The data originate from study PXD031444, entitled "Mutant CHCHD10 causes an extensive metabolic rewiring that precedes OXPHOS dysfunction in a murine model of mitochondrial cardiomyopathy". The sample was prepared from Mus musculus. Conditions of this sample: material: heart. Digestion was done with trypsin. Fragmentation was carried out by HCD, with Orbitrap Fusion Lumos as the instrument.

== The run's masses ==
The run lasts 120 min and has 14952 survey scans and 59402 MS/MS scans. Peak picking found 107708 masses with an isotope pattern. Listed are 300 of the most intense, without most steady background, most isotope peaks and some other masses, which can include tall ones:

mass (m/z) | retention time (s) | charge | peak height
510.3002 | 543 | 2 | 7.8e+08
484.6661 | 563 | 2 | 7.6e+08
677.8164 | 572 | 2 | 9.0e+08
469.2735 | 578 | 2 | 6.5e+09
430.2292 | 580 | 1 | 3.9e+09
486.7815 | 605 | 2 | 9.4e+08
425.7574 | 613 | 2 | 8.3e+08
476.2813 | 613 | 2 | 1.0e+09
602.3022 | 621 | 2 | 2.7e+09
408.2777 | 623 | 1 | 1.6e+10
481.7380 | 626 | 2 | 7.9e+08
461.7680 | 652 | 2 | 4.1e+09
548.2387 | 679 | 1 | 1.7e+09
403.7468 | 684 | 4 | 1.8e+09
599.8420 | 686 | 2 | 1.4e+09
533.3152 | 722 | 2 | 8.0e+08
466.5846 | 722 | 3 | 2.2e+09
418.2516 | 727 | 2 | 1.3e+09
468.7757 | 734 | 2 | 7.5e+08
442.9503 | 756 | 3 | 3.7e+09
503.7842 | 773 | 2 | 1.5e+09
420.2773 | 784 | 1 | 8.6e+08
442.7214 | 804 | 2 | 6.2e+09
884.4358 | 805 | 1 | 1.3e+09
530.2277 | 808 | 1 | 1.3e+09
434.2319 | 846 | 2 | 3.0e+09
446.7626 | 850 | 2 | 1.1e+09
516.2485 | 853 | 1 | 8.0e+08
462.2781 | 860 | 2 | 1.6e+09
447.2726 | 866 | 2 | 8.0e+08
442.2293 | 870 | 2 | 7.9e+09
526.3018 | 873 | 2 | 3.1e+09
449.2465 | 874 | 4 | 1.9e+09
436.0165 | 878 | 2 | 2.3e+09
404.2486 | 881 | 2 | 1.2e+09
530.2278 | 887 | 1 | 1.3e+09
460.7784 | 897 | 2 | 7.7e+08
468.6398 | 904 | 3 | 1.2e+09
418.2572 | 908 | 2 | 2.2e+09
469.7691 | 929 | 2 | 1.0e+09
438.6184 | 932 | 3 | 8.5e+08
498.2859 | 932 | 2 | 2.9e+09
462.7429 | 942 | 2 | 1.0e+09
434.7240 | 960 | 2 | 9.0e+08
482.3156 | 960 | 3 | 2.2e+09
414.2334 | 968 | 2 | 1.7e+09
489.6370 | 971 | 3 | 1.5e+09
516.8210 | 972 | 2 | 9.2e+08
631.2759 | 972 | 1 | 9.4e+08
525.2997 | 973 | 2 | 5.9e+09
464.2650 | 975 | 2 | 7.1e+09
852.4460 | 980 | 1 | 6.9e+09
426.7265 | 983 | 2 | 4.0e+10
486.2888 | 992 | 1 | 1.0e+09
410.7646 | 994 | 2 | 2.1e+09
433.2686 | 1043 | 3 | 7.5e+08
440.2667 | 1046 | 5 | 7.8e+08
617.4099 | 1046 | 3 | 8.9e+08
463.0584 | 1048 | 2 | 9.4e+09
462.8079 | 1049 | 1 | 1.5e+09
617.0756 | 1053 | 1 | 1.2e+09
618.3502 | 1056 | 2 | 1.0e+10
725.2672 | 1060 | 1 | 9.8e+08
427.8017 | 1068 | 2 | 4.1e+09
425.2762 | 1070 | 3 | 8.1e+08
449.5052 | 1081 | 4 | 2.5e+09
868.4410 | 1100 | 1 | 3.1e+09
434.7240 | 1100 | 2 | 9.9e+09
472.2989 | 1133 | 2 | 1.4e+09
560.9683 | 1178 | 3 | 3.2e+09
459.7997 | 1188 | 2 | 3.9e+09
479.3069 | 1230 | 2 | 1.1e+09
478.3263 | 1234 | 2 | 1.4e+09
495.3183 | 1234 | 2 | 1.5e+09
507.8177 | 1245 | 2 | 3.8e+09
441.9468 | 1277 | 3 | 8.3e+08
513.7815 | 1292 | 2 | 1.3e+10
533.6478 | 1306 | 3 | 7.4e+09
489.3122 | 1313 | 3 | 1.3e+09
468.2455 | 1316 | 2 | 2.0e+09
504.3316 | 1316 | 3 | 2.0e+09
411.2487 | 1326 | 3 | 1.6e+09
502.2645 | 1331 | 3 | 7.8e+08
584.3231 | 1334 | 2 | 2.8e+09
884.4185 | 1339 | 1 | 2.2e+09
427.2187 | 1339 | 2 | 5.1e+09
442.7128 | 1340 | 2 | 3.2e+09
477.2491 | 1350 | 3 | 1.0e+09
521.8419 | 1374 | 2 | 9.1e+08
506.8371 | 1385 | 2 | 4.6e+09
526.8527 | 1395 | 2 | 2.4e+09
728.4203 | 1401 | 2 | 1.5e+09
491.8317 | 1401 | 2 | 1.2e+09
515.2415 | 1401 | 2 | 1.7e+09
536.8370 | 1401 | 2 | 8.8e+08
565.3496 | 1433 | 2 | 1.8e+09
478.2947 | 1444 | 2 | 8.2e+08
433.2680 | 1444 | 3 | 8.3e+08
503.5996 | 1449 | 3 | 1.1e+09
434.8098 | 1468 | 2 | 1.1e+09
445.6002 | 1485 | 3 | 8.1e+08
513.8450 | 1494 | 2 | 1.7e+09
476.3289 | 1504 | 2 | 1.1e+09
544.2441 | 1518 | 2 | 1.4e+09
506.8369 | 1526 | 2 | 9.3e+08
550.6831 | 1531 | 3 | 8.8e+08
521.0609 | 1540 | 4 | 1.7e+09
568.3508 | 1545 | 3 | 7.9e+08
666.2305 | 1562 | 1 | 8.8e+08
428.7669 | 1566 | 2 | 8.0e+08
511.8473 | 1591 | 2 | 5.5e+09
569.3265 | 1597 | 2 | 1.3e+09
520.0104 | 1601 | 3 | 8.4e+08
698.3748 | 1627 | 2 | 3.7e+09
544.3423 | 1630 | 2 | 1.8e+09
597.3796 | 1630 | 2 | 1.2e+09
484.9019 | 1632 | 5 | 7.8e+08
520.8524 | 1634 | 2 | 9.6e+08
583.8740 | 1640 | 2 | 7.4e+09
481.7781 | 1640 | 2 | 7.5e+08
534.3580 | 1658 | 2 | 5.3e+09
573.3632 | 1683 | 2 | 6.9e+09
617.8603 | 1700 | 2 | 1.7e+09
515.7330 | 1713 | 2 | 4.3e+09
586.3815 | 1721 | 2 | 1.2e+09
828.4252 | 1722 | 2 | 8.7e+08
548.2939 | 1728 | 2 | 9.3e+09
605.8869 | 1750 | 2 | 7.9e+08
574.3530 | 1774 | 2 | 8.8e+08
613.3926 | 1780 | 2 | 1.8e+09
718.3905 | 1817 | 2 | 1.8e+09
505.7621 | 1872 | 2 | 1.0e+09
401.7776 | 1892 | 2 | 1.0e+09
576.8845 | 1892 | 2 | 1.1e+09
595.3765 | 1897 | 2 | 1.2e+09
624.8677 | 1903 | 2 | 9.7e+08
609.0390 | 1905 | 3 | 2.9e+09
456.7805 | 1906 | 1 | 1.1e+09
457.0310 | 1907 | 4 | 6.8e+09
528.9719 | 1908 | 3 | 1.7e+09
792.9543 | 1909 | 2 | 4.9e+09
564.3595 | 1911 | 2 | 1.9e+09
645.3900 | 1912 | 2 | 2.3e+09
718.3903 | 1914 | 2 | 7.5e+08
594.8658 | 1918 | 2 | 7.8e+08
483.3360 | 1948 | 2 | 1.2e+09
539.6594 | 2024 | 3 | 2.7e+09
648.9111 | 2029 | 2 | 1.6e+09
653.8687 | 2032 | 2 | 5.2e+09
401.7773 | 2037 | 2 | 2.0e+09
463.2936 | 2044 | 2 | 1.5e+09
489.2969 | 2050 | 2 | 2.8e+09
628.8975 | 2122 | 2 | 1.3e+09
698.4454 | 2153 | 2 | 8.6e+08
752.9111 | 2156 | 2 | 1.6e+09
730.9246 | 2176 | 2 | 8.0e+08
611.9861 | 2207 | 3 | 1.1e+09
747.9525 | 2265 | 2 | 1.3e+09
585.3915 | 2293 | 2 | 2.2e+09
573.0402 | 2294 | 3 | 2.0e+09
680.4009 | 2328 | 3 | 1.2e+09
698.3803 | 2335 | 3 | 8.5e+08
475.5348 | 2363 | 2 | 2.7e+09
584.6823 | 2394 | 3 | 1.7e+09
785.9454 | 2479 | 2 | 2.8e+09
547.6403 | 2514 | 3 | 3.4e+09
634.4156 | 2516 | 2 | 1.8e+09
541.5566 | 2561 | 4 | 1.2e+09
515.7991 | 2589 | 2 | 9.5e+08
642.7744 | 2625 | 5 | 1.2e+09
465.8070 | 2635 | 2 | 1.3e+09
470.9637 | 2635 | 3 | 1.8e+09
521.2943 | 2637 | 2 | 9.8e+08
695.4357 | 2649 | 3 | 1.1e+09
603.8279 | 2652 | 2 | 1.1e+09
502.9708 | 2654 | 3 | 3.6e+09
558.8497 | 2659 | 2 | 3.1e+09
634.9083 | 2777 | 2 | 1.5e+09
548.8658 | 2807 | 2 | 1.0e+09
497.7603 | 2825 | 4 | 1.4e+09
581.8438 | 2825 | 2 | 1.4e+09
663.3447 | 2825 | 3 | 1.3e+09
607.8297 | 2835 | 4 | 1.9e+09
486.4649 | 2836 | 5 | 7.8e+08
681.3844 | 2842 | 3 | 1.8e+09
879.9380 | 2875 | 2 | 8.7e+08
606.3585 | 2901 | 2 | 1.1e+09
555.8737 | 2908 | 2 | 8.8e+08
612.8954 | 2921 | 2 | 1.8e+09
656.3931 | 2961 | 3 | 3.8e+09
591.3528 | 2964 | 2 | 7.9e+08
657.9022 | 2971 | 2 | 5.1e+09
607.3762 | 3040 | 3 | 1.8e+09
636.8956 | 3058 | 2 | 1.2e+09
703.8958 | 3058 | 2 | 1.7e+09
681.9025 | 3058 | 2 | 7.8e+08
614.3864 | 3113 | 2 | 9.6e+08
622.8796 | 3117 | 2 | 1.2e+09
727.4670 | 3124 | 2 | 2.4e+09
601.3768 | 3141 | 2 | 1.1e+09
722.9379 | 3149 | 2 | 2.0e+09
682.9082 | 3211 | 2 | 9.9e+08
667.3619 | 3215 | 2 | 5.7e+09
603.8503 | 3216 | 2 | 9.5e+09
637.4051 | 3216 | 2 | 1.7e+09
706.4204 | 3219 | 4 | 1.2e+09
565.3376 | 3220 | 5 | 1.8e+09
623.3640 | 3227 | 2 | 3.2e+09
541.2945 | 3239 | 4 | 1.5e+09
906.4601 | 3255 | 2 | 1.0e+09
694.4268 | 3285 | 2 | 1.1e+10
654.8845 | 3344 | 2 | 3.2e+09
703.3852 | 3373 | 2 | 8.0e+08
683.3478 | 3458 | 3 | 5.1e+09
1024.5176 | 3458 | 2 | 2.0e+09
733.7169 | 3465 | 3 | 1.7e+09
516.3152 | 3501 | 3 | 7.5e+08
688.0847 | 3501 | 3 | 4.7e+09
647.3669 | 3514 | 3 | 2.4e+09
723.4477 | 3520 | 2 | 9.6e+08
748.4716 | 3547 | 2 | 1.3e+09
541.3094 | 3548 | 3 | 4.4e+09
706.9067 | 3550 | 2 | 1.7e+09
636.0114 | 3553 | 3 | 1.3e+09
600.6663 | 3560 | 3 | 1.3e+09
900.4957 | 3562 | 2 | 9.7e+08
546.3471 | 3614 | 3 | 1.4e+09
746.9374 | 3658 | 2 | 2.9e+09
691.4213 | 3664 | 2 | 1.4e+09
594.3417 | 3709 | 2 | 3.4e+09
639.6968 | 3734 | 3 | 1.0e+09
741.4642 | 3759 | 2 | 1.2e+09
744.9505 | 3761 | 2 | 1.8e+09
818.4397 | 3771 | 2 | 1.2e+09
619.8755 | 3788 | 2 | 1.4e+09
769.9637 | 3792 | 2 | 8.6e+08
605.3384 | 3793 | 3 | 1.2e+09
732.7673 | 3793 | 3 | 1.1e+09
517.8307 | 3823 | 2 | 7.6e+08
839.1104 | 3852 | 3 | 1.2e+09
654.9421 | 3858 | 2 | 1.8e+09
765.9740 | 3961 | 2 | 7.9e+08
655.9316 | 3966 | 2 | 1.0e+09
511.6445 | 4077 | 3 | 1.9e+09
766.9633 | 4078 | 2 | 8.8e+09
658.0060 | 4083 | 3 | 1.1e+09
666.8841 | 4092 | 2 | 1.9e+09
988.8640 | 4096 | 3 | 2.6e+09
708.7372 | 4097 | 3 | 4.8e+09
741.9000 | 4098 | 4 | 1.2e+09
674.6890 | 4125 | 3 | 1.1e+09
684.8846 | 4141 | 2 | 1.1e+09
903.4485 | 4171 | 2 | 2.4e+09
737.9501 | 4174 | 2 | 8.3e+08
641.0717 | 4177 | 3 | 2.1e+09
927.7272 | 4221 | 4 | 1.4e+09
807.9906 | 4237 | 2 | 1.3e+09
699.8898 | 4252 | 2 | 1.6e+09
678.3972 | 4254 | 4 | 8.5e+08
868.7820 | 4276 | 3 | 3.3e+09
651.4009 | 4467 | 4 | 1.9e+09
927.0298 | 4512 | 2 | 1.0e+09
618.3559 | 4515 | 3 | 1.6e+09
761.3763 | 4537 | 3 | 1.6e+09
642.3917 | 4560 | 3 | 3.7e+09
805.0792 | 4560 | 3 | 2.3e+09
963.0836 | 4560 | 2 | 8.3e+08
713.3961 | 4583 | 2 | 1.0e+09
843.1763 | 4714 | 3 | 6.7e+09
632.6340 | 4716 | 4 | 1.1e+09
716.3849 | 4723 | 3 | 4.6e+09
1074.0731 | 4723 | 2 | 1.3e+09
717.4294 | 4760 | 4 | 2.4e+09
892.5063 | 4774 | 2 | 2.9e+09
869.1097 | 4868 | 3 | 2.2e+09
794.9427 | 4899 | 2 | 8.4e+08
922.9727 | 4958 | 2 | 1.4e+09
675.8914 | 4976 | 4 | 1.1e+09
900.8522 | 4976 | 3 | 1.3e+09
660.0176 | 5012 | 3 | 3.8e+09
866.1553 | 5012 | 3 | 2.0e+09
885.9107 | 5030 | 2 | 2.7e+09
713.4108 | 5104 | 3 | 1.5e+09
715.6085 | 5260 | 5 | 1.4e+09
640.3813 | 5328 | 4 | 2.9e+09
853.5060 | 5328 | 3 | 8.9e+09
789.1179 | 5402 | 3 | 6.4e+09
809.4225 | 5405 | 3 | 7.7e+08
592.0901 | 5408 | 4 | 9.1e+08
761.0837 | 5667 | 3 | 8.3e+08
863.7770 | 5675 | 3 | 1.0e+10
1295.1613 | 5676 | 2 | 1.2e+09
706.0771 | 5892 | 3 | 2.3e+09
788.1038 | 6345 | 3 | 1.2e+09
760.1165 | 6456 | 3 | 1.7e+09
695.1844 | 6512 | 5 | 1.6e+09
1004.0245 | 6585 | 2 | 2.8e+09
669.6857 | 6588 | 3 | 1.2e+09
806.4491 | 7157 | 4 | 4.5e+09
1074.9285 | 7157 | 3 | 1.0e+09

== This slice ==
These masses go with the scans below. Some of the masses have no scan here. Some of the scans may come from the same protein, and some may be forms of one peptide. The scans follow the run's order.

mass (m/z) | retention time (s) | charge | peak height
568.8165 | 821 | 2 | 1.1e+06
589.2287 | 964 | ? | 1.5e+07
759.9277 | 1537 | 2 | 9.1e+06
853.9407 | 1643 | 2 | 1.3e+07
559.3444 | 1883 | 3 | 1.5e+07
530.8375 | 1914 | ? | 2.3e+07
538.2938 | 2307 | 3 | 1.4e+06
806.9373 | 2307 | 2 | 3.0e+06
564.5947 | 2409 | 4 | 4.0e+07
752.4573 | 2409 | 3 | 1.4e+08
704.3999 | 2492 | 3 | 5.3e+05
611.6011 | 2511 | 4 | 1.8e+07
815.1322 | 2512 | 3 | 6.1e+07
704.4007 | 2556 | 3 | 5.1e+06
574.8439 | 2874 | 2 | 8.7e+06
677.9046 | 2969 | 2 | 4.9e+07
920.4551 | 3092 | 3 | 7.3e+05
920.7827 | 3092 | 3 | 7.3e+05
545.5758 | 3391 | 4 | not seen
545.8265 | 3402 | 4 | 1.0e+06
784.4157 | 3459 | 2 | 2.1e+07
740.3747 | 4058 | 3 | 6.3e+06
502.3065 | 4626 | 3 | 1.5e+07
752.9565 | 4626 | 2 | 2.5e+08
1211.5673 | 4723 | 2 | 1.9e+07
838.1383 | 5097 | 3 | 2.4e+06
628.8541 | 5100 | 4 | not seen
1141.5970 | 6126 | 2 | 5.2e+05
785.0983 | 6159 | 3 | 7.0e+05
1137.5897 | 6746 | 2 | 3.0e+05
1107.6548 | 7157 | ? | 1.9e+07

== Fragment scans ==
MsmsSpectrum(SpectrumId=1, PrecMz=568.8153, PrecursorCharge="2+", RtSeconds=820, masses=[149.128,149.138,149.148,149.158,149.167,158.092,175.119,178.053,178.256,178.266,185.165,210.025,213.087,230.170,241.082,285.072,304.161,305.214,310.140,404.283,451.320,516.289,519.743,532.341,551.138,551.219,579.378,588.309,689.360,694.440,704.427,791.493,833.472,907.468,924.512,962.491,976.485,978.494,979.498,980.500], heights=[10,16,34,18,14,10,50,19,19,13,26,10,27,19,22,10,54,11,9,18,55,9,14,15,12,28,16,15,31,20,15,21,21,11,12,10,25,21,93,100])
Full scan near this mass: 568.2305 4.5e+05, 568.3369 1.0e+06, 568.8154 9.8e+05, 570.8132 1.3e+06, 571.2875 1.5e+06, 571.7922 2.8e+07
Explained peaks:
| m/z | ion |
|---|---|
| 158.092 | y1-NH3 |
| 175.119 | y1 |
| 304.161 | y2 |
| 305.214 | intact tag |
| 404.283 | b1 |
| 532.341 | b2 |
| 704.427 | b4 |
| 833.472 | b5 |
Hits:
  [+304.2071]-VQTAEER - secure, 98%
Protein: Alpha-ketoglutarate-dependent dioxygenase FTO (Fto, Q8BGW1)

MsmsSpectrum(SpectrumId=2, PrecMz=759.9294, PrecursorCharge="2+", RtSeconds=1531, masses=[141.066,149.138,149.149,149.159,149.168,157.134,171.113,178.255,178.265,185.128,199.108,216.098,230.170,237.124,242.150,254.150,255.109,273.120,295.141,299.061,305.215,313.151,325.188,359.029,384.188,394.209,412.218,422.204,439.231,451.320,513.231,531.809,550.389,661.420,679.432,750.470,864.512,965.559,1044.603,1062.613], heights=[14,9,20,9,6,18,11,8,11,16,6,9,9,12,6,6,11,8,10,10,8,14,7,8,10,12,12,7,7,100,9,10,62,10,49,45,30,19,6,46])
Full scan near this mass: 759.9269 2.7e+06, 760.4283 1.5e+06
Explained peaks:
| m/z | ion |
|---|---|
| 157.134 | a2 |
| 171.113 | LG internal |
| 185.128 | b2 |
| 199.108 | PT internal |
| 216.098 | TN internal |
| 242.150 | b3 |
| 255.109 | GTN-H2O internal |
| 273.120 | GTN internal |
| 295.141 | TNP-H2O internal |
| 305.215 | intact tag |
| 313.151 | TNP internal |
| 325.188 | b4-H2O |
| 384.188 | PTNA internal |
| 439.231 | b5-H2O |
| 451.320 | y1 |
| 513.231 | PTNAE internal |
| 531.809 | y7++ |
| 550.389 | y2 |
| 661.420 | y3-H2O |
| 679.432 | y3 |
| 750.470 | y4 |
| 864.512 | y5 |
| 965.559 | y6 |
| 1044.603 | y7-H2O |
| 1062.613 | y7 |
Hits:
  ALGTNPTNAEVK[+304.2071] - secure, 99%
Protein: Myosin light chain 1/3, skeletal muscle isoform (Myl1, P05977)

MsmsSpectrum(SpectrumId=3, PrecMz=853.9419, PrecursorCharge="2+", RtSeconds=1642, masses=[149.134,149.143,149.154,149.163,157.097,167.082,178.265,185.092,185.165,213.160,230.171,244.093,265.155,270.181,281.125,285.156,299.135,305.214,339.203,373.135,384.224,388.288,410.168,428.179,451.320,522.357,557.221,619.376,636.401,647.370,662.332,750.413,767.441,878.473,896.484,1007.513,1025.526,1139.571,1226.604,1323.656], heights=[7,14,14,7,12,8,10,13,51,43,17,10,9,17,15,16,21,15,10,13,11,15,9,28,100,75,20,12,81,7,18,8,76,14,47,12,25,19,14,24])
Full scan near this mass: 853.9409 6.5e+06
Explained peaks:
| m/z | ion |
|---|---|
| 157.097 | PS-CO internal |
| 167.082 | PS-H2O internal |
| 185.092 | PS internal |
| 185.165 | a2 |
| 213.160 | b2 |
| 244.093 | NE internal |
| 270.181 | b3 |
| 281.125 | NPS-H2O internal |
| 285.156 | LGN internal |
| 299.135 | NPS internal |
| 305.214 | intact tag |
| 373.135 | NEE internal |
| 384.224 | b4 |
| 428.179 | PSNE internal |
| 451.320 | y1 |
| 522.357 | y2 |
| 557.221 | PSNEE internal |
| 619.376 | y3-NH3 |
| 636.401 | y3 |
| 662.332 | y9++ |
| 750.413 | y4-NH3 |
| 767.441 | y4 |
| 878.473 | y5-H2O |
| 896.484 | y5 |
| 1007.513 | y6-H2O |
| 1025.526 | y6 |
| 1139.571 | y7 |
| 1226.604 | y8 |
| 1323.656 | y9 |
Hits:
  VLGNPSNEEMNAK[+304.2071] - secure, 99%
Protein: Myosin light chain 1/3, skeletal muscle isoform (Myl1, P05977)

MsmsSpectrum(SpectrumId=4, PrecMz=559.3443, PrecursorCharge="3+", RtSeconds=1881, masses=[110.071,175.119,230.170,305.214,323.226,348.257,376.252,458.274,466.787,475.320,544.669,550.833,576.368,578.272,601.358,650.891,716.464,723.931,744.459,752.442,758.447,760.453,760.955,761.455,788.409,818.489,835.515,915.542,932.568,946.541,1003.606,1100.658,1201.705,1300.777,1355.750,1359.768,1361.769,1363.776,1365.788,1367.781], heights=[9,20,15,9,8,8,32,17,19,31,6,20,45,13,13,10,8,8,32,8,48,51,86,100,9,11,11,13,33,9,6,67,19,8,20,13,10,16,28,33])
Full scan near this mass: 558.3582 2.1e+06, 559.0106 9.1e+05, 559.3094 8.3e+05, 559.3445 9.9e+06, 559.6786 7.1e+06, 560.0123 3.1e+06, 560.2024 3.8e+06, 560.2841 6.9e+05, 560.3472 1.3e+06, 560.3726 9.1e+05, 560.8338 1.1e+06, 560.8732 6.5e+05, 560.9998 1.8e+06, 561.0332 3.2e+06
Explained peaks:
| m/z | ion |
|---|---|
| 175.119 | y1 |
| 305.214 | intact tag |
| 348.257 | a1 |
| 376.252 | b1 |
| 458.274 | y5-NH3++ |
| 466.787 | y5++ |
| 475.320 | b2 |
| 550.833 | y7++ |
| 576.368 | b3 |
| 601.358 | y8++ |
| 650.891 | y9++ |
| 716.464 | a5 |
| 744.459 | b5 |
| 818.489 | y4-NH3 |
| 835.515 | y4 |
| 915.542 | y5-NH3 |
| 932.568 | y5 |
| 1003.606 | y6 |
| 1100.658 | y7 |
| 1201.705 | y8 |
| 1300.777 | y9 |
Hits:
  [+304.2071]-AVTPAPPMK[+304.2071]R - secure, 99%
Protein: NADH dehydrogenase [ubiquinone] 1 alpha subcomplex subunit 7 (Ndufa7, Q9Z1P6)

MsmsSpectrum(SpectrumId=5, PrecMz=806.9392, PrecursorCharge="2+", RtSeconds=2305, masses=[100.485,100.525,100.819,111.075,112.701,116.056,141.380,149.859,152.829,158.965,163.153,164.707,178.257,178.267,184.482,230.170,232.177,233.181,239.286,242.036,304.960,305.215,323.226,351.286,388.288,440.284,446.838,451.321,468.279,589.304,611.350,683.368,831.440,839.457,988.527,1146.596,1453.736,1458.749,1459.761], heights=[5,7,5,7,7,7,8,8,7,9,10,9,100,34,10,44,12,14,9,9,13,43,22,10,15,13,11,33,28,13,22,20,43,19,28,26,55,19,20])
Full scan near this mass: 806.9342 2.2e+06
Explained peaks:
| m/z | ion |
|---|---|
| 305.215 | intact tag |
| 440.284 | a1 |
| 451.321 | y1 |
| 468.279 | b1 |
| 611.350 | y2 |
| 683.368 | b4 |
| 831.440 | y4 |
| 839.457 | b6 |
Hits:
  [+304.2071]-YGTGVGYC[+57.0215]K[+304.2071] - secure, 99%
Protein: Acyl-CoA dehydrogenase family member 11 (Acad11, Q80XL6)

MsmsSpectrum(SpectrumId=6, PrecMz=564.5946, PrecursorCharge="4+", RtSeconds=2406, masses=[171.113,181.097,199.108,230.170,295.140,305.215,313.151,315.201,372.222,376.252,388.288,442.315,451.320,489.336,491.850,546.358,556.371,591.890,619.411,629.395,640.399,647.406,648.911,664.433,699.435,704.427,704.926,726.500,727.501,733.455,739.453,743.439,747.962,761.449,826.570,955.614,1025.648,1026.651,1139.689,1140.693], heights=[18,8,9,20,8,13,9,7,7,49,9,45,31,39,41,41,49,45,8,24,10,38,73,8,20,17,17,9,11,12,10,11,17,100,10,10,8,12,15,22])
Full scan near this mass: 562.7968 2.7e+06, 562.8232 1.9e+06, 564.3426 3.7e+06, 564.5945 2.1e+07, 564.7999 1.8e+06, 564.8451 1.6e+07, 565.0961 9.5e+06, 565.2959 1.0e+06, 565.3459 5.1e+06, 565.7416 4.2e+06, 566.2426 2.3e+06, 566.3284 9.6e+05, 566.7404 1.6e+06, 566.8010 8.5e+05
Explained peaks:
| m/z | ion |
|---|---|
| 171.113 | LG internal |
| 181.097 | PT-H2O internal |
| 199.108 | PT internal |
| 295.140 | TNP-H2O internal |
| 305.215 | intact tag |
| 313.151 | TNP internal |
| 376.252 | b1 |
| 442.315 | y2++ |
| 451.320 | y1 |
| 489.336 | b2 |
| 491.850 | y3++ |
| 546.358 | b3 |
| 556.371 | y4++ |
| 591.890 | y5++ |
| 619.411 | a4 |
| 629.395 | b4-H2O |
| 640.399 | y6-NH3++ |
| 647.406 | b4 |
| 648.911 | y6++ |
| 699.435 | y7++ |
| 733.455 | a5 |
| 739.453 | y8-NH3++ |
| 743.439 | b5-H2O |
| 747.962 | y8++ |
| 761.449 | b5 |
Hits:
  [+304.2071]-ALGTNPTNAEVK[+304.2071]K[+304.2071] - secure, 99%
Protein: Myosin light chain 1/3, skeletal muscle isoform (Myl1, P05977)

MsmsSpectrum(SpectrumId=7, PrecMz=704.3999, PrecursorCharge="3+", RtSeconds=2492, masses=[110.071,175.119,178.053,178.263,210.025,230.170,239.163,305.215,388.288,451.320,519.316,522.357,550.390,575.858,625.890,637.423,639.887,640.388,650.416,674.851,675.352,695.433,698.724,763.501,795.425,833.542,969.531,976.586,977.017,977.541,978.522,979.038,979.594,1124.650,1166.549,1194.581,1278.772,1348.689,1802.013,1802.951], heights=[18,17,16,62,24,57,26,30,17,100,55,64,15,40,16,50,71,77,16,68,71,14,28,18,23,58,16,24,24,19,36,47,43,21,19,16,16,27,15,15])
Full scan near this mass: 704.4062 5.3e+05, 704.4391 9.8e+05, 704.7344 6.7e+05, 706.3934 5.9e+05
Explained peaks:
| m/z | ion |
|---|---|
| 305.215 | intact tag |
| 451.320 | y1 |
| 522.357 | y2 |
| 650.416 | y3 |
| 674.851 | b9++ |
| 675.352 | b9++ M+1 |
| 698.724 | precursor-NH3+++ |
| 763.501 | y4 |
| 795.425 | b11++ |
| 1348.689 | b9 |
Hits:
  [+304.2071]-LRNW[+15.9949]ASGQDLQAK[+304.2071] - outside chance, 35%
  another sequence or form - favoured, 65%
Protein: NADH dehydrogenase [ubiquinone] 1 alpha subcomplex subunit 7 (Ndufa7, Q9Z1P6), if the peptide is right

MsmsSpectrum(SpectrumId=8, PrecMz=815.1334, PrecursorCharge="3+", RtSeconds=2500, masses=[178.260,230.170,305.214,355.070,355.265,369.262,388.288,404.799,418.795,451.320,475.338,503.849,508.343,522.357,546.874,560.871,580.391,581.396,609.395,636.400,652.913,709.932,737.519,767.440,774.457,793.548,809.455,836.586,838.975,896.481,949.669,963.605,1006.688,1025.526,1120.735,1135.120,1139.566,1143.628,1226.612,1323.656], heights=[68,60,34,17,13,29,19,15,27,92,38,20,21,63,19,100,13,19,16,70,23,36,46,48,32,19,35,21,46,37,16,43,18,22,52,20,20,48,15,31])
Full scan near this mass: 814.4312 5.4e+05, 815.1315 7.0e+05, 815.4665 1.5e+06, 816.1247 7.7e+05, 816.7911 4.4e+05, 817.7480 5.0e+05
Against scan 3, the neutral mass is about 736.51 Da heavier. The peaks in common include that scan's y2, y3, y4, y5, y6, y7, y8 and y9. Moved by the same mass: scan 3's b2 to 949.669 (b3 here), b3 to 1006.688 (b4 here), b4 to 1120.735 (b5 here).
Explained peaks:
| m/z | ion |
|---|---|
| 305.214 | intact tag |
| 369.262 | b1++ |
| 418.795 | b2++ |
| 451.320 | y1 |
| 475.338 | b3++ |
| 503.849 | b4++ |
| 522.357 | y2 |
| 560.871 | b5++ |
| 609.395 | b6++ |
| 636.400 | y3 |
| 652.913 | b7++ |
| 709.932 | b8++ |
| 737.519 | b1 |
| 767.440 | y4 |
| 774.457 | b9++ |
| 809.455 | precursor-NH3+++ |
| 836.586 | b2 |
| 838.975 | b10++ |
| 896.481 | y5 |
| 949.669 | b3 |
| 1006.688 | b4 |
| 1025.526 | y6 |
| 1120.735 | b5 |
| 1139.566 | y7 |
| 1226.612 | y8 |
| 1323.656 | y9 |
Hits:
  [+304.2071]-K[+304.2071]VLGNPSNEEMNAK[+304.2071] - secure, 99%
Protein: Myosin light chain 1/3, skeletal muscle isoform (Myl1, P05977)

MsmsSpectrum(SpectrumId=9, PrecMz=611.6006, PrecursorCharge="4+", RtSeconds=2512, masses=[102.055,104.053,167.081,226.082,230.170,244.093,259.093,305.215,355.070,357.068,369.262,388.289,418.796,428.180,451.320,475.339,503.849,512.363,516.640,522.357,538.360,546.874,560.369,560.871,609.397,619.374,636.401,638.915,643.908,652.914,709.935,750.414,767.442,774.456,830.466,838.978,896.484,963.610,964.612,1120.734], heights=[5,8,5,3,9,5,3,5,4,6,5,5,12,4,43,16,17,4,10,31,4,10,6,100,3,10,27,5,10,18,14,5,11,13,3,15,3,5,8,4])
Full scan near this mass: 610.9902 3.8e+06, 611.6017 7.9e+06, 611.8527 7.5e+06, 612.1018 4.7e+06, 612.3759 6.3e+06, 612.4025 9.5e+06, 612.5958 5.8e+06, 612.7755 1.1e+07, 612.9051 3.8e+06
The same neutral mass as scan 8, in a different charge state and at about the same time. Recurring here: scan 8's b8++, b9++, b10++, y1, y2, y3, y4 and y5.
Explained peaks:
| m/z | ion |
|---|---|
| 102.055 | imm(E) |
| 104.053 | imm(M) |
| 226.082 | NE-H2O internal |
| 244.093 | NE internal |
| 259.093 | EE internal |
| 305.215 | intact tag |
| 369.262 | b1++ |
| 418.796 | b2++ |
| 428.180 | PSNE internal |
| 451.320 | y1 |
| 475.339 | b3++ |
| 503.849 | b4++ |
| 522.357 | y2 |
| 560.871 | b5++ |
| 609.397 | b6++ |
| 619.374 | y3-NH3 |
| 636.401 | y3 |
| 643.908 | b7-H2O++ |
| 652.914 | b7++ |
| 709.935 | b8++ |
| 750.414 | y4-NH3 |
| 767.442 | y4 |
| 774.456 | b9++ |
| 830.466 | b10-NH3++ |
| 838.978 | b10++ |
| 896.484 | y5 |
| 1120.734 | b5 |
Hits:
  [+304.2071]-K[+304.2071]VLGNPSNEEMNAK[+304.2071] - secure, 99%
Protein: Myosin light chain 1/3, skeletal muscle isoform (Myl1, P05977)

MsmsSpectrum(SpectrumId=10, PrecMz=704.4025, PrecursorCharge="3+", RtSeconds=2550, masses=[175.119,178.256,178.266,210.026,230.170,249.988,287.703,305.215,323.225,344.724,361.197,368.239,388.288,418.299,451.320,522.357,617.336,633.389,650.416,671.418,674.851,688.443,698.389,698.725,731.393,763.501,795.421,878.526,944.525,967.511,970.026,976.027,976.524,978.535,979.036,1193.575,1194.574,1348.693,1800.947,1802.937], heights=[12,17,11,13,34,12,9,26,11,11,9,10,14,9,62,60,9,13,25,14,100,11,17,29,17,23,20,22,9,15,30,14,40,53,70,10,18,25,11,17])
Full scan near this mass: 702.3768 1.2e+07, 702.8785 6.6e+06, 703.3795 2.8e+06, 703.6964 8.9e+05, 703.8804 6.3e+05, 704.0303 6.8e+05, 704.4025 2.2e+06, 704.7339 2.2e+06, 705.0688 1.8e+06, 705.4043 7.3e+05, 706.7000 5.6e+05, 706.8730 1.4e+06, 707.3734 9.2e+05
Explained peaks:
| m/z | ion |
|---|---|
| 287.703 | b2++ |
| 305.215 | intact tag |
| 344.724 | b3++ |
| 418.299 | b1 |
| 451.320 | y1 |
| 522.357 | y2 |
| 617.336 | b8++ |
| 633.389 | y3-NH3 |
| 650.416 | y3 |
| 671.418 | b3-NH3 |
| 674.851 | b9++ |
| 688.443 | b3 |
| 698.725 | precursor-NH3+++ |
| 731.393 | b10++ |
| 763.501 | y4 |
| 795.421 | b11++ |
| 878.526 | y5 |
| 944.525 | b5-NH3 |
| 1348.693 | b9 |
Hits:
  [+304.2071]-LRNW[+15.9949]ASGQDLQAK[+304.2071] - favoured, 70%
  another sequence or form - outside chance, 30%
Protein: NADH dehydrogenase [ubiquinone] 1 alpha subcomplex subunit 7 (Ndufa7, Q9Z1P6), if the peptide is right

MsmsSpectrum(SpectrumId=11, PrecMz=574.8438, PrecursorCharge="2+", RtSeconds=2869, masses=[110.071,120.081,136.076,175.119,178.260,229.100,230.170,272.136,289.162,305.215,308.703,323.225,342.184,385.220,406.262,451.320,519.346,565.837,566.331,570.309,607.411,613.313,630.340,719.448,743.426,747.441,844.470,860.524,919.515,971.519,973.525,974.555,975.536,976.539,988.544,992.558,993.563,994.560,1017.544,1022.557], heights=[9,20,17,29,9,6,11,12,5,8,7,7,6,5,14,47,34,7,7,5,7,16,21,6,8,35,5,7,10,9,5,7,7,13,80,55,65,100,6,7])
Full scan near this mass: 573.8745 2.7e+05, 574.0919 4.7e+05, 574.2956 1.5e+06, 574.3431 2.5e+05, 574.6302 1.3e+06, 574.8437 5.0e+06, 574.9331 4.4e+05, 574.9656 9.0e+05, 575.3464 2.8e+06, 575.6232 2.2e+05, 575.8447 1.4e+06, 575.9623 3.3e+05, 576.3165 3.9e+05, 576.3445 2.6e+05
Explained peaks:
| m/z | ion |
|---|---|
| 175.119 | y1 |
| 272.136 | y2-NH3 |
| 289.162 | y2 |
| 305.215 | intact tag |
| 342.184 | LPM internal |
| 385.220 | y3-NH3 |
| 406.262 | b1 |
| 519.346 | b2 |
| 565.837 | precursor-H2O++ |
| 566.331 | precursor-NH3++ |
| 613.313 | y5-NH3 |
| 630.340 | y5 |
| 719.448 | a4 |
| 743.426 | y6 |
| 747.441 | b4 |
| 860.524 | b5 |
Hits:
  [+304.2071]-TLPMINR - secure, 99%
Protein: Acyl-CoA dehydrogenase family member 11 (Acad11, Q80XL6)

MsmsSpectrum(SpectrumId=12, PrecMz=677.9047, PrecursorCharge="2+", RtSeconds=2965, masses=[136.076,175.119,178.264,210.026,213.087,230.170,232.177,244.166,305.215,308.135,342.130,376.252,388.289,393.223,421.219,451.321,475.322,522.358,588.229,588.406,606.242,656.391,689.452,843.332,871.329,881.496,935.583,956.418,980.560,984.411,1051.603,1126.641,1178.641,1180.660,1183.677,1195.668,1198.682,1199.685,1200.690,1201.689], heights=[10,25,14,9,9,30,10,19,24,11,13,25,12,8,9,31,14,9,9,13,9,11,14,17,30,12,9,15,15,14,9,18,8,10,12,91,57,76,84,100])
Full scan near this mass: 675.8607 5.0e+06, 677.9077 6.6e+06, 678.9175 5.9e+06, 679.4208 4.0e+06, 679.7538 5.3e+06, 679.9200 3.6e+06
Explained peaks:
| m/z | ion |
|---|---|
| 136.076 | imm(Y) |
| 175.119 | y1 |
| 305.215 | intact tag |
| 376.252 | b1 |
| 475.322 | b2 |
| 588.406 | b3 |
| 689.452 | b4 |
Hits:
  [+304.2071]-AVLTVTQYR - probable, 90%
Protein: Acyl-CoA dehydrogenase family member 11 (Acad11, Q80XL6)

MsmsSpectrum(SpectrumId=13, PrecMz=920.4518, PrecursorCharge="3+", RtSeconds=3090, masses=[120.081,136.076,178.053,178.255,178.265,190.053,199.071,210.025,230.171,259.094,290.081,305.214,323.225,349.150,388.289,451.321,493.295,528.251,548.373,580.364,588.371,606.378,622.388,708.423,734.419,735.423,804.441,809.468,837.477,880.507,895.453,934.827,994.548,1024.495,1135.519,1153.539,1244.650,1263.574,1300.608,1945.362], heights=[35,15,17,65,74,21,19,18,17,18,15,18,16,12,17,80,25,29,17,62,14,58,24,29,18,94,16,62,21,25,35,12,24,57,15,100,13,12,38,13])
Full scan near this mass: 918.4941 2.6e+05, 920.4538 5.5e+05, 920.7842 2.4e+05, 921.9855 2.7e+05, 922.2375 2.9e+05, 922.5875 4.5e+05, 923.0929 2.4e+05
Explained peaks:
| m/z | ion |
|---|---|
| 120.081 | imm(F) |
| 136.076 | imm(Y) |
| 259.094 | EE internal |
| 290.081 | EC[+57.0215] internal |
| 305.214 | intact tag |
| 349.150 | YNA internal |
| 451.321 | y1 |
| 493.295 | b2 |
| 580.364 | y2 |
| 588.371 | b3-H2O |
| 606.378 | b3 |
| 708.423 | y3 |
| 735.423 | b4 |
| 809.468 | y4 |
| 880.507 | y5 |
| 895.453 | b5 |
| 994.548 | y6 |
| 1024.495 | b6 |
| 1135.519 | b7-H2O |
| 1153.539 | b7 |
| 1244.650 | y8 |
| 1300.608 | b8 |
Hits:
  [+304.2071]-STIEC[+57.0215]EEFSQSYNATQEK[+304.2071] - secure, 99%
Protein: Xin actin-binding repeat-containing protein 2 (Xirp2, Q4U4S6)

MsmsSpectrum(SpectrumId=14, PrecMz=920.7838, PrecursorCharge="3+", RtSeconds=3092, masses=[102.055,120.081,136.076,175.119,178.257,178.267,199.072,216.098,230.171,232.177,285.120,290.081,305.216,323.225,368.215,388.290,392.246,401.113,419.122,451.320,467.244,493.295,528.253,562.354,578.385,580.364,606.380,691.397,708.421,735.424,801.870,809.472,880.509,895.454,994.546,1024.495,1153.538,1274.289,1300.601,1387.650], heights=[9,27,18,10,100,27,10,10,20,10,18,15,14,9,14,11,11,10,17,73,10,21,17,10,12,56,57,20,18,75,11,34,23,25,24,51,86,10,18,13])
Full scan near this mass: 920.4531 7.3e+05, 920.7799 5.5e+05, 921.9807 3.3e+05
Explained peaks:
| m/z | ion |
|---|---|
| 102.055 | imm(E) |
| 120.081 | imm(F) |
| 136.076 | imm(Y) |
| 216.098 | SQ internal |
| 290.081 | EC[+57.0215] internal |
| 305.216 | intact tag |
| 392.246 | b1 |
| 401.113 | EC[+57.0215]E-H2O internal |
| 419.122 | EC[+57.0215]E internal |
| 451.320 | y1 |
| 493.295 | b2 |
| 562.354 | y2-H2O |
| 578.385 | a3 |
| 580.364 | y2 |
| 606.380 | b3 |
| 691.397 | y3-NH3 |
| 708.421 | y3 |
| 735.424 | b4 |
| 809.472 | y4 |
| 880.509 | y5 |
| 895.454 | b5 |
| 994.546 | y6 |
| 1024.495 | b6 |
| 1153.538 | b7 |
| 1300.601 | b8 |
| 1387.650 | b9 |
Hits:
  [+304.2071]-STIEC[+57.0215]EEFSQSYNATQEK[+304.2071] at M+1 - secure, 99%
Protein: Xin actin-binding repeat-containing protein 2 (Xirp2, Q4U4S6)

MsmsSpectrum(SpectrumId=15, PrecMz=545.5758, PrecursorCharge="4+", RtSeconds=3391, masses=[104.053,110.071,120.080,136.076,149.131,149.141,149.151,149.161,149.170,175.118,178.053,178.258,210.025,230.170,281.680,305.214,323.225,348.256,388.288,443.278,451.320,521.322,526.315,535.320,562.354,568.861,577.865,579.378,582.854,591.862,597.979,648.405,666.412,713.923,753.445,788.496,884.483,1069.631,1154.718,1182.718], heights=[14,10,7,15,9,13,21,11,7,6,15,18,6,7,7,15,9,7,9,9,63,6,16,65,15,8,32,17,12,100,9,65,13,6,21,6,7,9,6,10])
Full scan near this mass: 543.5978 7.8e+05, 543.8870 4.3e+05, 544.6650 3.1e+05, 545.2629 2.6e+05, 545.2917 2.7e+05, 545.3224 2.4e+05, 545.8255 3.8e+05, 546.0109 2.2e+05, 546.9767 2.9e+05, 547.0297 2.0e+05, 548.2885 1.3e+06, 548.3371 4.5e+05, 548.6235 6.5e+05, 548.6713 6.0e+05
Explained peaks:
| m/z | ion |
|---|---|
| 104.053 | imm(M) |
| 281.680 | y2-NH3++ |
| 305.214 | intact tag |
| 443.278 | b5++ |
| 451.320 | y1 |
| 526.315 | b7-H2O++ |
| 535.320 | b7++ |
| 579.378 | y2 |
| 582.854 | b8-H2O++ |
| 591.862 | b8++ |
| 648.405 | b9++ |
| 666.412 | y3 |
| 713.923 | b10++ |
| 753.445 | y4 |
| 788.496 | b4 |
| 884.483 | y5 |
| 1069.631 | b7 |
| 1154.718 | a8 |
| 1182.718 | b8 |
Hits:
  [+304.2071]-REVVPPSIIMSSQK[+304.2071] - secure, 99%
Protein: NADH dehydrogenase [ubiquinone] 1 alpha subcomplex subunit 7 (Ndufa7, Q9Z1P6)

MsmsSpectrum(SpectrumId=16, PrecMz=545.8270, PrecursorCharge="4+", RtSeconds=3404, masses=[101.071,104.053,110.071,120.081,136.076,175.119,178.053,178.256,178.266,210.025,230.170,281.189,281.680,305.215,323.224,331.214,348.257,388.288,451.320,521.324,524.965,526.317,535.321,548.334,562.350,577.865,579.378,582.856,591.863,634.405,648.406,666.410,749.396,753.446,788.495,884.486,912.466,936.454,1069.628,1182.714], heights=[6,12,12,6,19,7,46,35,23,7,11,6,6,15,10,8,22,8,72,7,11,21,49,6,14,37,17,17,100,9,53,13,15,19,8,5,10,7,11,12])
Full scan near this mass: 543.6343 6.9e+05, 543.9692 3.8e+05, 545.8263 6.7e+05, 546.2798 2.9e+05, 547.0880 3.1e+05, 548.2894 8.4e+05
Explained peaks:
| m/z | ion |
|---|---|
| 101.071 | imm(Q) |
| 104.053 | imm(M) |
| 281.680 | y2-NH3++ |
| 305.215 | intact tag |
| 451.320 | y1 |
| 526.317 | b7-H2O++ |
| 535.321 | b7++ |
| 562.350 | y2-NH3 |
| 579.378 | y2 |
| 582.856 | b8-H2O++ |
| 591.863 | b8++ |
| 648.406 | b9++ |
| 666.410 | y3 |
| 753.446 | y4 |
| 788.495 | b4 |
| 884.486 | y5 |
| 1069.628 | b7 |
| 1182.714 | b8 |
Hits:
  [+304.2071]-REVVPPSIIMSSQK[+304.2071] at M+1 - secure, 99%
Protein: NADH dehydrogenase [ubiquinone] 1 alpha subcomplex subunit 7 (Ndufa7, Q9Z1P6)

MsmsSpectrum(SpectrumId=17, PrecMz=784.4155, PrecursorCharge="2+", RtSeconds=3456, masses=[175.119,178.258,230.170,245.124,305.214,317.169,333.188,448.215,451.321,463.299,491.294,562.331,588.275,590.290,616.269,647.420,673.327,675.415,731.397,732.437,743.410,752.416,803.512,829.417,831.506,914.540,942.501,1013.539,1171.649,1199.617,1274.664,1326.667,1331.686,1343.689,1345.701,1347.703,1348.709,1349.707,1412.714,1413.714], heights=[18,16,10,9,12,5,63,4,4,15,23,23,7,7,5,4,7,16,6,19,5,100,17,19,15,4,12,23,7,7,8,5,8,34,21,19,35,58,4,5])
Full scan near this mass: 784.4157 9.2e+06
Explained peaks:
| m/z | ion |
|---|---|
| 175.119 | y1 |
| 245.124 | y2-NH3 |
| 305.214 | intact tag |
| 333.188 | y3 |
| 448.215 | y4 |
| 463.299 | a1 |
| 491.294 | b1 |
| 562.331 | b2 |
| 590.290 | y6 |
| 647.420 | a3 |
| 673.327 | y7-CH4SO |
| 675.415 | b3 |
| 732.437 | b4 |
| 752.416 | precursor-CH4SO++ |
| 803.512 | a5 |
| 829.417 | y9-CH4SO |
| 831.506 | b5 |
| 914.540 | b6-CH4SO |
| 942.501 | y10-CH4SO |
| 1013.539 | y11-CH4SO |
| 1171.649 | b9-CH4SO |
Hits:
  [+304.2071]-WALGVM[+15.9949]AADASR - secure, 99%
Protein: Tripartite motif-containing protein 72 (Trim72, Q1XH17)

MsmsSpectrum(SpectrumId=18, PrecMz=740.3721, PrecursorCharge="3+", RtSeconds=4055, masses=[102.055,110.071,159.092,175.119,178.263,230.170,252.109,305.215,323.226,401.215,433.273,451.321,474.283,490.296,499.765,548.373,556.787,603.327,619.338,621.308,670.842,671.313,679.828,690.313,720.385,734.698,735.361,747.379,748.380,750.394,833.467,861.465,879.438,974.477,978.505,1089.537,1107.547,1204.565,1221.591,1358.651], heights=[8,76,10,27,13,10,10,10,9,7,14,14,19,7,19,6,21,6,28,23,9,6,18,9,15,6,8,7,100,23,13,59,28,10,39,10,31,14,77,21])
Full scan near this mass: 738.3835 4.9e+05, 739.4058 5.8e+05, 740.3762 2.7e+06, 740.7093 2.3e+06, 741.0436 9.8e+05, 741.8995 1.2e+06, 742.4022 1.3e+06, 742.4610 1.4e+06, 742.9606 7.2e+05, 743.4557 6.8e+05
Explained peaks:
| m/z | ion |
|---|---|
| 102.055 | imm(E) |
| 110.071 | imm(H) |
| 159.092 | imm(W) |
| 175.119 | y1 |
| 252.109 | HN internal |
| 305.215 | intact tag |
| 433.273 | b1 |
| 474.283 | y3 |
| 490.296 | b2 |
| 499.765 | b6++ |
| 556.787 | b7++ |
| 603.327 | y4 |
| 619.338 | b3 |
| 621.308 | b8++ |
| 670.842 | b9++ |
| 671.313 | y10-NH3++ |
| 679.828 | y10++ |
| 720.385 | a4 |
| 734.698 | precursor-NH3+++ |
| 735.361 | b10++ |
| 748.380 | b4 |
| 750.394 | y5 |
| 833.467 | a5 |
| 861.465 | b5 |
| 879.438 | y6 |
| 978.505 | y7 |
| 1089.537 | y8-H2O |
| 1107.547 | y8 |
| 1204.565 | y9-NH3 |
| 1221.591 | y9 |
| 1358.651 | y10 |
Hits:
  [+304.2071]-QGEEIHNEVEFEWLR - secure, 99%
Protein: Alpha-ketoglutarate-dependent dioxygenase FTO (Fto, Q8BGW1)

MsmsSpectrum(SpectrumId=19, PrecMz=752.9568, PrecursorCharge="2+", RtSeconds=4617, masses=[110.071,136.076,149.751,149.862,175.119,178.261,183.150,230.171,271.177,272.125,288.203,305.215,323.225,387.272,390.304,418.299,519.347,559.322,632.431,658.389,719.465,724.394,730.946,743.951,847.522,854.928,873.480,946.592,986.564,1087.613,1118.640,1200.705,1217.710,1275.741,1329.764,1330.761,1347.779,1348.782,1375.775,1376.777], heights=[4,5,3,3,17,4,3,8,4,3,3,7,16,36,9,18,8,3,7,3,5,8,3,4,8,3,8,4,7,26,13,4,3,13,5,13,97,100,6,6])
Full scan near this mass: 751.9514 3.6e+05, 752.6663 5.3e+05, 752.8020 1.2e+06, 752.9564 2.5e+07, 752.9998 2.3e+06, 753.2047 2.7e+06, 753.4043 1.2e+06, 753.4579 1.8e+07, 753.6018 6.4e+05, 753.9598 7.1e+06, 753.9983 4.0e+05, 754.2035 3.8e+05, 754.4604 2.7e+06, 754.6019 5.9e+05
Explained peaks:
| m/z | ion |
|---|---|
| 175.119 | y1 |
| 271.177 | y2-NH3 |
| 272.125 | VGD internal |
| 288.203 | y2 |
| 305.215 | intact tag |
| 387.272 | y3 |
| 390.304 | a1 |
| 418.299 | b1 |
| 519.347 | b2 |
| 559.322 | y5 |
| 632.431 | b3 |
| 658.389 | y6 |
| 719.465 | b4 |
| 743.951 | precursor-H2O++ |
| 847.522 | b5 |
| 873.480 | y8 |
| 946.592 | b6 |
| 986.564 | y9 |
| 1087.613 | y10 |
| 1118.640 | b8 |
| 1217.710 | b9 |
Hits:
  [+304.2071]-ITLSQVGDVLR - secure, 99%
Protein: Myosin light chain 1/3, skeletal muscle isoform (Myl1, P05977)

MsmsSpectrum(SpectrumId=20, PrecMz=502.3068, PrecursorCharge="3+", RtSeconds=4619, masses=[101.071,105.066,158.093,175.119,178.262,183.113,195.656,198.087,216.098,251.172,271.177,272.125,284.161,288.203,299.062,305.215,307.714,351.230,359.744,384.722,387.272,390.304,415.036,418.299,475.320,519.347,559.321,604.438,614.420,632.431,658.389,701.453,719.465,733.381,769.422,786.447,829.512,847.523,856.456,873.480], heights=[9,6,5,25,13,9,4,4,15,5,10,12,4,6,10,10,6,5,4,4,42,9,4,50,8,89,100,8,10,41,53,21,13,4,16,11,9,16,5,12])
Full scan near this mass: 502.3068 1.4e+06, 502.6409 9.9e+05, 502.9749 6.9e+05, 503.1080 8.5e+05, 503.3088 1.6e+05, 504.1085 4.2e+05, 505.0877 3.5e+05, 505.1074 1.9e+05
The same neutral mass as scan 19, in a different charge state and at about the same time. The peaks in common include that scan's b4, b5, y1, y2, y3, y5, y6 and y8.
Explained peaks:
| m/z | ion |
|---|---|
| 101.071 | imm(Q) |
| 158.093 | y1-NH3 |
| 175.119 | y1 |
| 198.087 | SQ-H2O internal |
| 216.098 | SQ internal |
| 271.177 | y2-NH3 |
| 272.125 | VGD internal |
| 288.203 | y2 |
| 305.215 | intact tag |
| 384.722 | y7-H2O++ |
| 387.272 | y3 |
| 390.304 | a1 |
| 418.299 | b1 |
| 519.347 | b2 |
| 559.321 | y5 |
| 604.438 | a3 |
| 614.420 | b3-H2O |
| 632.431 | b3 |
| 658.389 | y6 |
| 701.453 | b4-H2O |
| 719.465 | b4 |
| 769.422 | y7-NH3 |
| 786.447 | y7 |
| 829.512 | b5-H2O |
| 847.523 | b5 |
| 856.456 | y8-NH3 |
| 873.480 | y8 |
Hits:
  [+304.2071]-ITLSQVGDVLR - secure, 99%
Protein: Myosin light chain 1/3, skeletal muscle isoform (Myl1, P05977)

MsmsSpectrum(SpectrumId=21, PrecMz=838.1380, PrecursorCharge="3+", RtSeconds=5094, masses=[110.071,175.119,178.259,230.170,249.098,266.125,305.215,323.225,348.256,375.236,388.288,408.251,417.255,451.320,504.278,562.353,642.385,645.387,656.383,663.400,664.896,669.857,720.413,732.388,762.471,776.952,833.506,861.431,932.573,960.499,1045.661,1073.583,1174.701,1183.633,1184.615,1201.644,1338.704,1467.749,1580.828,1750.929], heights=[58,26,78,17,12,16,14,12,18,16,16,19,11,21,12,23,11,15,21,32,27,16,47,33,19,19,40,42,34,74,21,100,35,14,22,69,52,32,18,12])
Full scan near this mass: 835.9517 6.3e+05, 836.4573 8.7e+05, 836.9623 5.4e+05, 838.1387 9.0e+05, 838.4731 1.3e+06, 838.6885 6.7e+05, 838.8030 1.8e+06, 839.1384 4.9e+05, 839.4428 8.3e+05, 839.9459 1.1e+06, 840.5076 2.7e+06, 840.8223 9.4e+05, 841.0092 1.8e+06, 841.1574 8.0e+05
Explained peaks:
| m/z | ion |
|---|---|
| 110.071 | imm(H) |
| 175.119 | y1 |
| 266.125 | HQ internal |
| 305.215 | intact tag |
| 375.236 | y3 |
| 408.251 | b5-H2O++ |
| 417.255 | b5++ |
| 504.278 | y4 |
| 562.353 | b2 |
| 645.387 | b3-H2O |
| 656.383 | b9++ |
| 663.400 | b3 |
| 669.857 | y11++ |
| 720.413 | b10++ |
| 732.388 | y6 |
| 762.471 | b4 |
| 776.952 | b11++ |
| 833.506 | b5 |
| 861.431 | y7 |
| 932.573 | b6 |
| 960.499 | y8 |
| 1045.661 | b7 |
| 1073.583 | y9 |
| 1174.701 | b8 |
| 1183.633 | y10-H2O |
| 1184.615 | y10-NH3 |
| 1201.644 | y10 |
| 1338.704 | y11 |
| 1467.749 | y12 |
| 1580.828 | y13 |
| 1750.929 | y15 |
Hits:
  K[+304.2071]ETVAVLEHQLVEVEETVR - uncertain, 40%
  EK[+304.2071]TVAVLEHQLVEVEETVR - outside chance, 35%
  another sequence or form - outside chance, 25%
Two adjacent residues could be the other way round.

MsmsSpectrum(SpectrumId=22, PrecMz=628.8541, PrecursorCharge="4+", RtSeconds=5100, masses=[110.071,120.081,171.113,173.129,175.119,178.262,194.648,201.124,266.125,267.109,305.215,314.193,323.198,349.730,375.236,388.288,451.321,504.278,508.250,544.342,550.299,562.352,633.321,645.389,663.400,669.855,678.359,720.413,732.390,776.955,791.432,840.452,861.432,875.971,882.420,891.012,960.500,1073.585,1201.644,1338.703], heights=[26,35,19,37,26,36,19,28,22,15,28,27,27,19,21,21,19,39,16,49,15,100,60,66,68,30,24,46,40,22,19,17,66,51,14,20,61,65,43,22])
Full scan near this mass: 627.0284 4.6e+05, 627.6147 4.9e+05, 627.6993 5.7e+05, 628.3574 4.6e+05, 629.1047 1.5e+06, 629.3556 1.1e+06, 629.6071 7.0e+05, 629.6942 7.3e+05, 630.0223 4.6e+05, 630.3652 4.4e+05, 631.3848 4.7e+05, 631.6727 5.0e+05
Explained peaks:
| m/z | ion |
|---|---|
| 110.071 | imm(H) |
| 171.113 | VA internal |
| 173.129 | TV-CO internal |
| 175.119 | y1 |
| 201.124 | TV internal |
| 266.125 | HQ internal |
| 267.109 | EH internal |
| 305.215 | intact tag |
| 323.198 | b3-H2O++ |
| 375.236 | y3 |
| 504.278 | y4 |
| 508.250 | LEHQ internal |
| 544.342 | b2-H2O |
| 562.352 | b2 |
| 633.321 | y5 |
| 645.389 | b3-H2O |
| 663.400 | b3 |
| 669.855 | y11++ |
| 720.413 | b10++ |
| 732.390 | y6 |
| 776.955 | b11++ |
| 840.452 | y14++ |
| 861.432 | y7 |
| 875.971 | y15++ |
| 891.012 | b13++ |
| 960.500 | y8 |
| 1073.585 | y9 |
| 1201.644 | y10 |
| 1338.703 | y11 |
Hits:
  EK[+304.2071]TVAVLEHQLVEVEETVR - secure, 99%
Protein: Tripartite motif-containing protein 72 (Trim72, Q1XH17)

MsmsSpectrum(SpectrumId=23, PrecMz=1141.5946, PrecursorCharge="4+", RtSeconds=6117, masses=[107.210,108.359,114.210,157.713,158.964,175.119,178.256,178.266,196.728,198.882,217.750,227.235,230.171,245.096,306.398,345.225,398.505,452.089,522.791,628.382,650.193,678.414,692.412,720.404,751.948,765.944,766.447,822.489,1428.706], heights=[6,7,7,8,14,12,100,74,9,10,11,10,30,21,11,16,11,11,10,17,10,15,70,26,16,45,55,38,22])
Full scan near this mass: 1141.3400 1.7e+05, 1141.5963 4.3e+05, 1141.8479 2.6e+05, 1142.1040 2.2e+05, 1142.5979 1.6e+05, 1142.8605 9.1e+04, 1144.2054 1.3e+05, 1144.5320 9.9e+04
Explained peaks:
| m/z | ion |
|---|---|
| 175.119 | y1 |
| 345.225 | y3 |
| 628.382 | b5++ |
| 692.412 | b6++ |
| 720.404 | y6 |
| 765.944 | b7++ |
| 766.447 | b7++ M+1 |
| 822.489 | b8++ |
Hits:
  [+304.2071]-K[+304.2071]IEFEQFLPM[+15.9949]MQAISNNK[+304.2071]DQGGYEDFVEGLR at M+1 - outside chance, 25%
  [+304.2071]-K[+304.2071]IEFEQFLPMM[+15.9949]QAISNNK[+304.2071]DQGGYEDFVEGLR at M+1 - outside chance, 20%
  another sequence or form - uncertain, 55%
The doubt is over which residue is modified.
Protein: Myosin light chain 1/3, skeletal muscle isoform (Myl1, P05977), if the peptide is right

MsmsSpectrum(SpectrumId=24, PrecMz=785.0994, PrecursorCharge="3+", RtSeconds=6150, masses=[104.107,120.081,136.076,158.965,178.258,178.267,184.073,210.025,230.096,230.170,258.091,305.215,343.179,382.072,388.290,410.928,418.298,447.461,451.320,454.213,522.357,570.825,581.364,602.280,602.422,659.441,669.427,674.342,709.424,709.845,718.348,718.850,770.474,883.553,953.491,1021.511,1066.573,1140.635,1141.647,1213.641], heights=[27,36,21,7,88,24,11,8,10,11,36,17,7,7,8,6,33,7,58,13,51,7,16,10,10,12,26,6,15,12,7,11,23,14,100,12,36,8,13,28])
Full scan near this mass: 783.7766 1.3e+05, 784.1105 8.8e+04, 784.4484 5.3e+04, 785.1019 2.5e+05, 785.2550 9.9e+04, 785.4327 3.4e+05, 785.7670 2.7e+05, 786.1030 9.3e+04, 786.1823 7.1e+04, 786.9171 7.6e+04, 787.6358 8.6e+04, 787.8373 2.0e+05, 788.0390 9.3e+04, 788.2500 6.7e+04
Explained peaks:
| m/z | ion |
|---|---|
| 120.081 | imm(F) |
| 136.076 | imm(Y) |
| 230.096 | PC[+57.0215]-CO internal |
| 258.091 | PC[+57.0215] internal |
| 305.215 | intact tag |
| 418.298 | b1 |
| 451.320 | y1 |
| 522.357 | y2 |
| 570.825 | y7++ |
| 581.364 | b2 |
| 669.427 | y3 |
| 709.424 | b3 |
| 770.474 | y4 |
| 883.553 | y5 |
| 953.491 | b5 |
| 1066.573 | b6 |
| 1140.635 | y7 |
| 1213.641 | b7 |
Hits:
  [+304.2071]-IYQEDIFPC[+57.0215]LTFAK[+304.2071] - secure, 99%
Protein: Rab-3A-interacting protein (Rab3ip, Q68EF0)

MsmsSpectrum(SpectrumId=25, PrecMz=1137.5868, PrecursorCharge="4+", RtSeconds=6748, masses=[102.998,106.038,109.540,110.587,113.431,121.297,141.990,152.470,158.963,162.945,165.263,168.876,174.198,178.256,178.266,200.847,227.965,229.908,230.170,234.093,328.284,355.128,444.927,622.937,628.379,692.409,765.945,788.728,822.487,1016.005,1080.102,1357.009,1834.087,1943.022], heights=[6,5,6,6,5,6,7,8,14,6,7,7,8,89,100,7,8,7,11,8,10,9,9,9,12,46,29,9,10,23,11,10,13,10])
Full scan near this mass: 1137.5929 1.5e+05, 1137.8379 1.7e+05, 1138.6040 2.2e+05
Explained peaks:
| m/z | ion |
|---|---|
| 628.379 | b5++ |
| 692.409 | b6++ |
| 765.945 | b7++ |
| 822.487 | b8++ |
| 1016.005 | y15++ |
Hits:
  [+304.2071]-K[+304.2071]IEFEQFLPMMQAISN[+0.9840]NK[+304.2071]DQGGYEDFVEGLR - uncertain, 45%
  [+304.2071]-K[+304.2071]IEFEQFLPMMQAISNNK[+304.2071]DQGGYEDFVEGLR at M+1 - outside chance, 5%
  another sequence or form - uncertain, 50%
A deamidated peptide is hard to tell from a heavier isotope of the unmodified one.
Protein: Myosin light chain 1/3, skeletal muscle isoform (Myl1, P05977), if the peptide is right

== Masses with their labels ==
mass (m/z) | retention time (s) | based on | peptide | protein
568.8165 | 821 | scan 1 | [+304.2071]-VQTAEER | Fto
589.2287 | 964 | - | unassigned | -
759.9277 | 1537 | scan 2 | ALGTNPTNAEVK[+304.2071] | Myl1
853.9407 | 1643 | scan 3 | VLGNPSNEEMNAK[+304.2071] | Myl1
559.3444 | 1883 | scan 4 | [+304.2071]-AVTPAPPMK[+304.2071]R | Ndufa7
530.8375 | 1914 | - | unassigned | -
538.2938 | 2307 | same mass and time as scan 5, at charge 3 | [+304.2071]-YGTGVGYC[+57.0215]K[+304.2071] | Acad11
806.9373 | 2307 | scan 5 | [+304.2071]-YGTGVGYC[+57.0215]K[+304.2071] | Acad11
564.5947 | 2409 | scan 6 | [+304.2071]-ALGTNPTNAEVK[+304.2071]K[+304.2071] | Myl1
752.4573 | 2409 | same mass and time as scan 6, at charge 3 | [+304.2071]-ALGTNPTNAEVK[+304.2071]K[+304.2071] | Myl1
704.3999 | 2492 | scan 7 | [+304.2071]-LRNW[+15.9949]ASGQDLQAK[+304.2071] (only a guess) | Ndufa7, if the peptide is right
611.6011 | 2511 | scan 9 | [+304.2071]-K[+304.2071]VLGNPSNEEMNAK[+304.2071] | Myl1
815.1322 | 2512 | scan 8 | [+304.2071]-K[+304.2071]VLGNPSNEEMNAK[+304.2071] | Myl1
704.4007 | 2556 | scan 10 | [+304.2071]-LRNW[+15.9949]ASGQDLQAK[+304.2071] (uncertain) | Ndufa7, if the peptide is right
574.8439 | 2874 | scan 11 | [+304.2071]-TLPMINR | Acad11
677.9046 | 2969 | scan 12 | [+304.2071]-AVLTVTQYR | Acad11
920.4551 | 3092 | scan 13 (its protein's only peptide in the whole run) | [+304.2071]-STIEC[+57.0215]EEFSQSYNATQEK[+304.2071] | Xirp2 (rests on one peptide)
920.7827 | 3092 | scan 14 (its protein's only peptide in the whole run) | [+304.2071]-STIEC[+57.0215]EEFSQSYNATQEK[+304.2071] at M+1 | Xirp2 (rests on one peptide)
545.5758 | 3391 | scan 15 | [+304.2071]-REVVPPSIIMSSQK[+304.2071] | Ndufa7
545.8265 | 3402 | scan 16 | [+304.2071]-REVVPPSIIMSSQK[+304.2071] at M+1 | Ndufa7
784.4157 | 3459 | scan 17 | [+304.2071]-WALGVM[+15.9949]AADASR | Trim72
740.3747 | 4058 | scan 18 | [+304.2071]-QGEEIHNEVEFEWLR | Fto
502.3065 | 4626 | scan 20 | [+304.2071]-ITLSQVGDVLR | Myl1
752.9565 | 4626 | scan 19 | [+304.2071]-ITLSQVGDVLR | Myl1
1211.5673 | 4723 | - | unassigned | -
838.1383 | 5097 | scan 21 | K[+304.2071]ETVAVLEHQLVEVEETVR (only a guess) | -
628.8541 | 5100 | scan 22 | EK[+304.2071]TVAVLEHQLVEVEETVR | Trim72
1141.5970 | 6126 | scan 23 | [+304.2071]-K[+304.2071]IEFEQFLPM[+15.9949]MQAISNNK[+304.2071]DQGGYEDFVEGLR at M+1 (only a guess) | Myl1, if the peptide is right
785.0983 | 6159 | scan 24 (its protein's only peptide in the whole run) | [+304.2071]-IYQEDIFPC[+57.0215]LTFAK[+304.2071] | Rab3ip (rests on one peptide)
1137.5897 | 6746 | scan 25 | [+304.2071]-K[+304.2071]IEFEQFLPMMQAISN[+0.9840]NK[+304.2071]DQGGYEDFVEGLR (only a guess) | Myl1, if the peptide is right
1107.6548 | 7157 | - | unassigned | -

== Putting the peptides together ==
- Scans 1 and 18: 2 peptides of Alpha-ketoglutarate-dependent dioxygenase FTO (Fto, Q8BGW1). These scans cover residues 4-10 and 363-377 of its 502 residues.
- Scans 2, 3, 6, 8, 9, 19 and 20: 5 peptides of Myosin light chain 1/3, skeletal muscle isoform (Myl1, P05977). These scans cover residues 64-100 of its 188 residues. Scans 23 and 25 may belong here too.
- Scans 4, 15 and 16: 2 peptides of NADH dehydrogenase [ubiquinone] 1 alpha subcomplex subunit 7 (Ndufa7, Q9Z1P6). These scans cover residues 61-74 and 94-103 of its 113 residues. Scans 7 and 10 may belong here too.
- Scans 5, 11 and 12: 3 peptides of Acyl-CoA dehydrogenase family member 11 (Acad11, Q80XL6). These scans cover residues 40-48, 167-175 and 265-271 of its 779 residues.
- Scans 17 and 22: 2 peptides of Tripartite motif-containing protein 72 (Trim72, Q1XH17). These scans cover residues 148-166 and 357-368 of its 477 residues.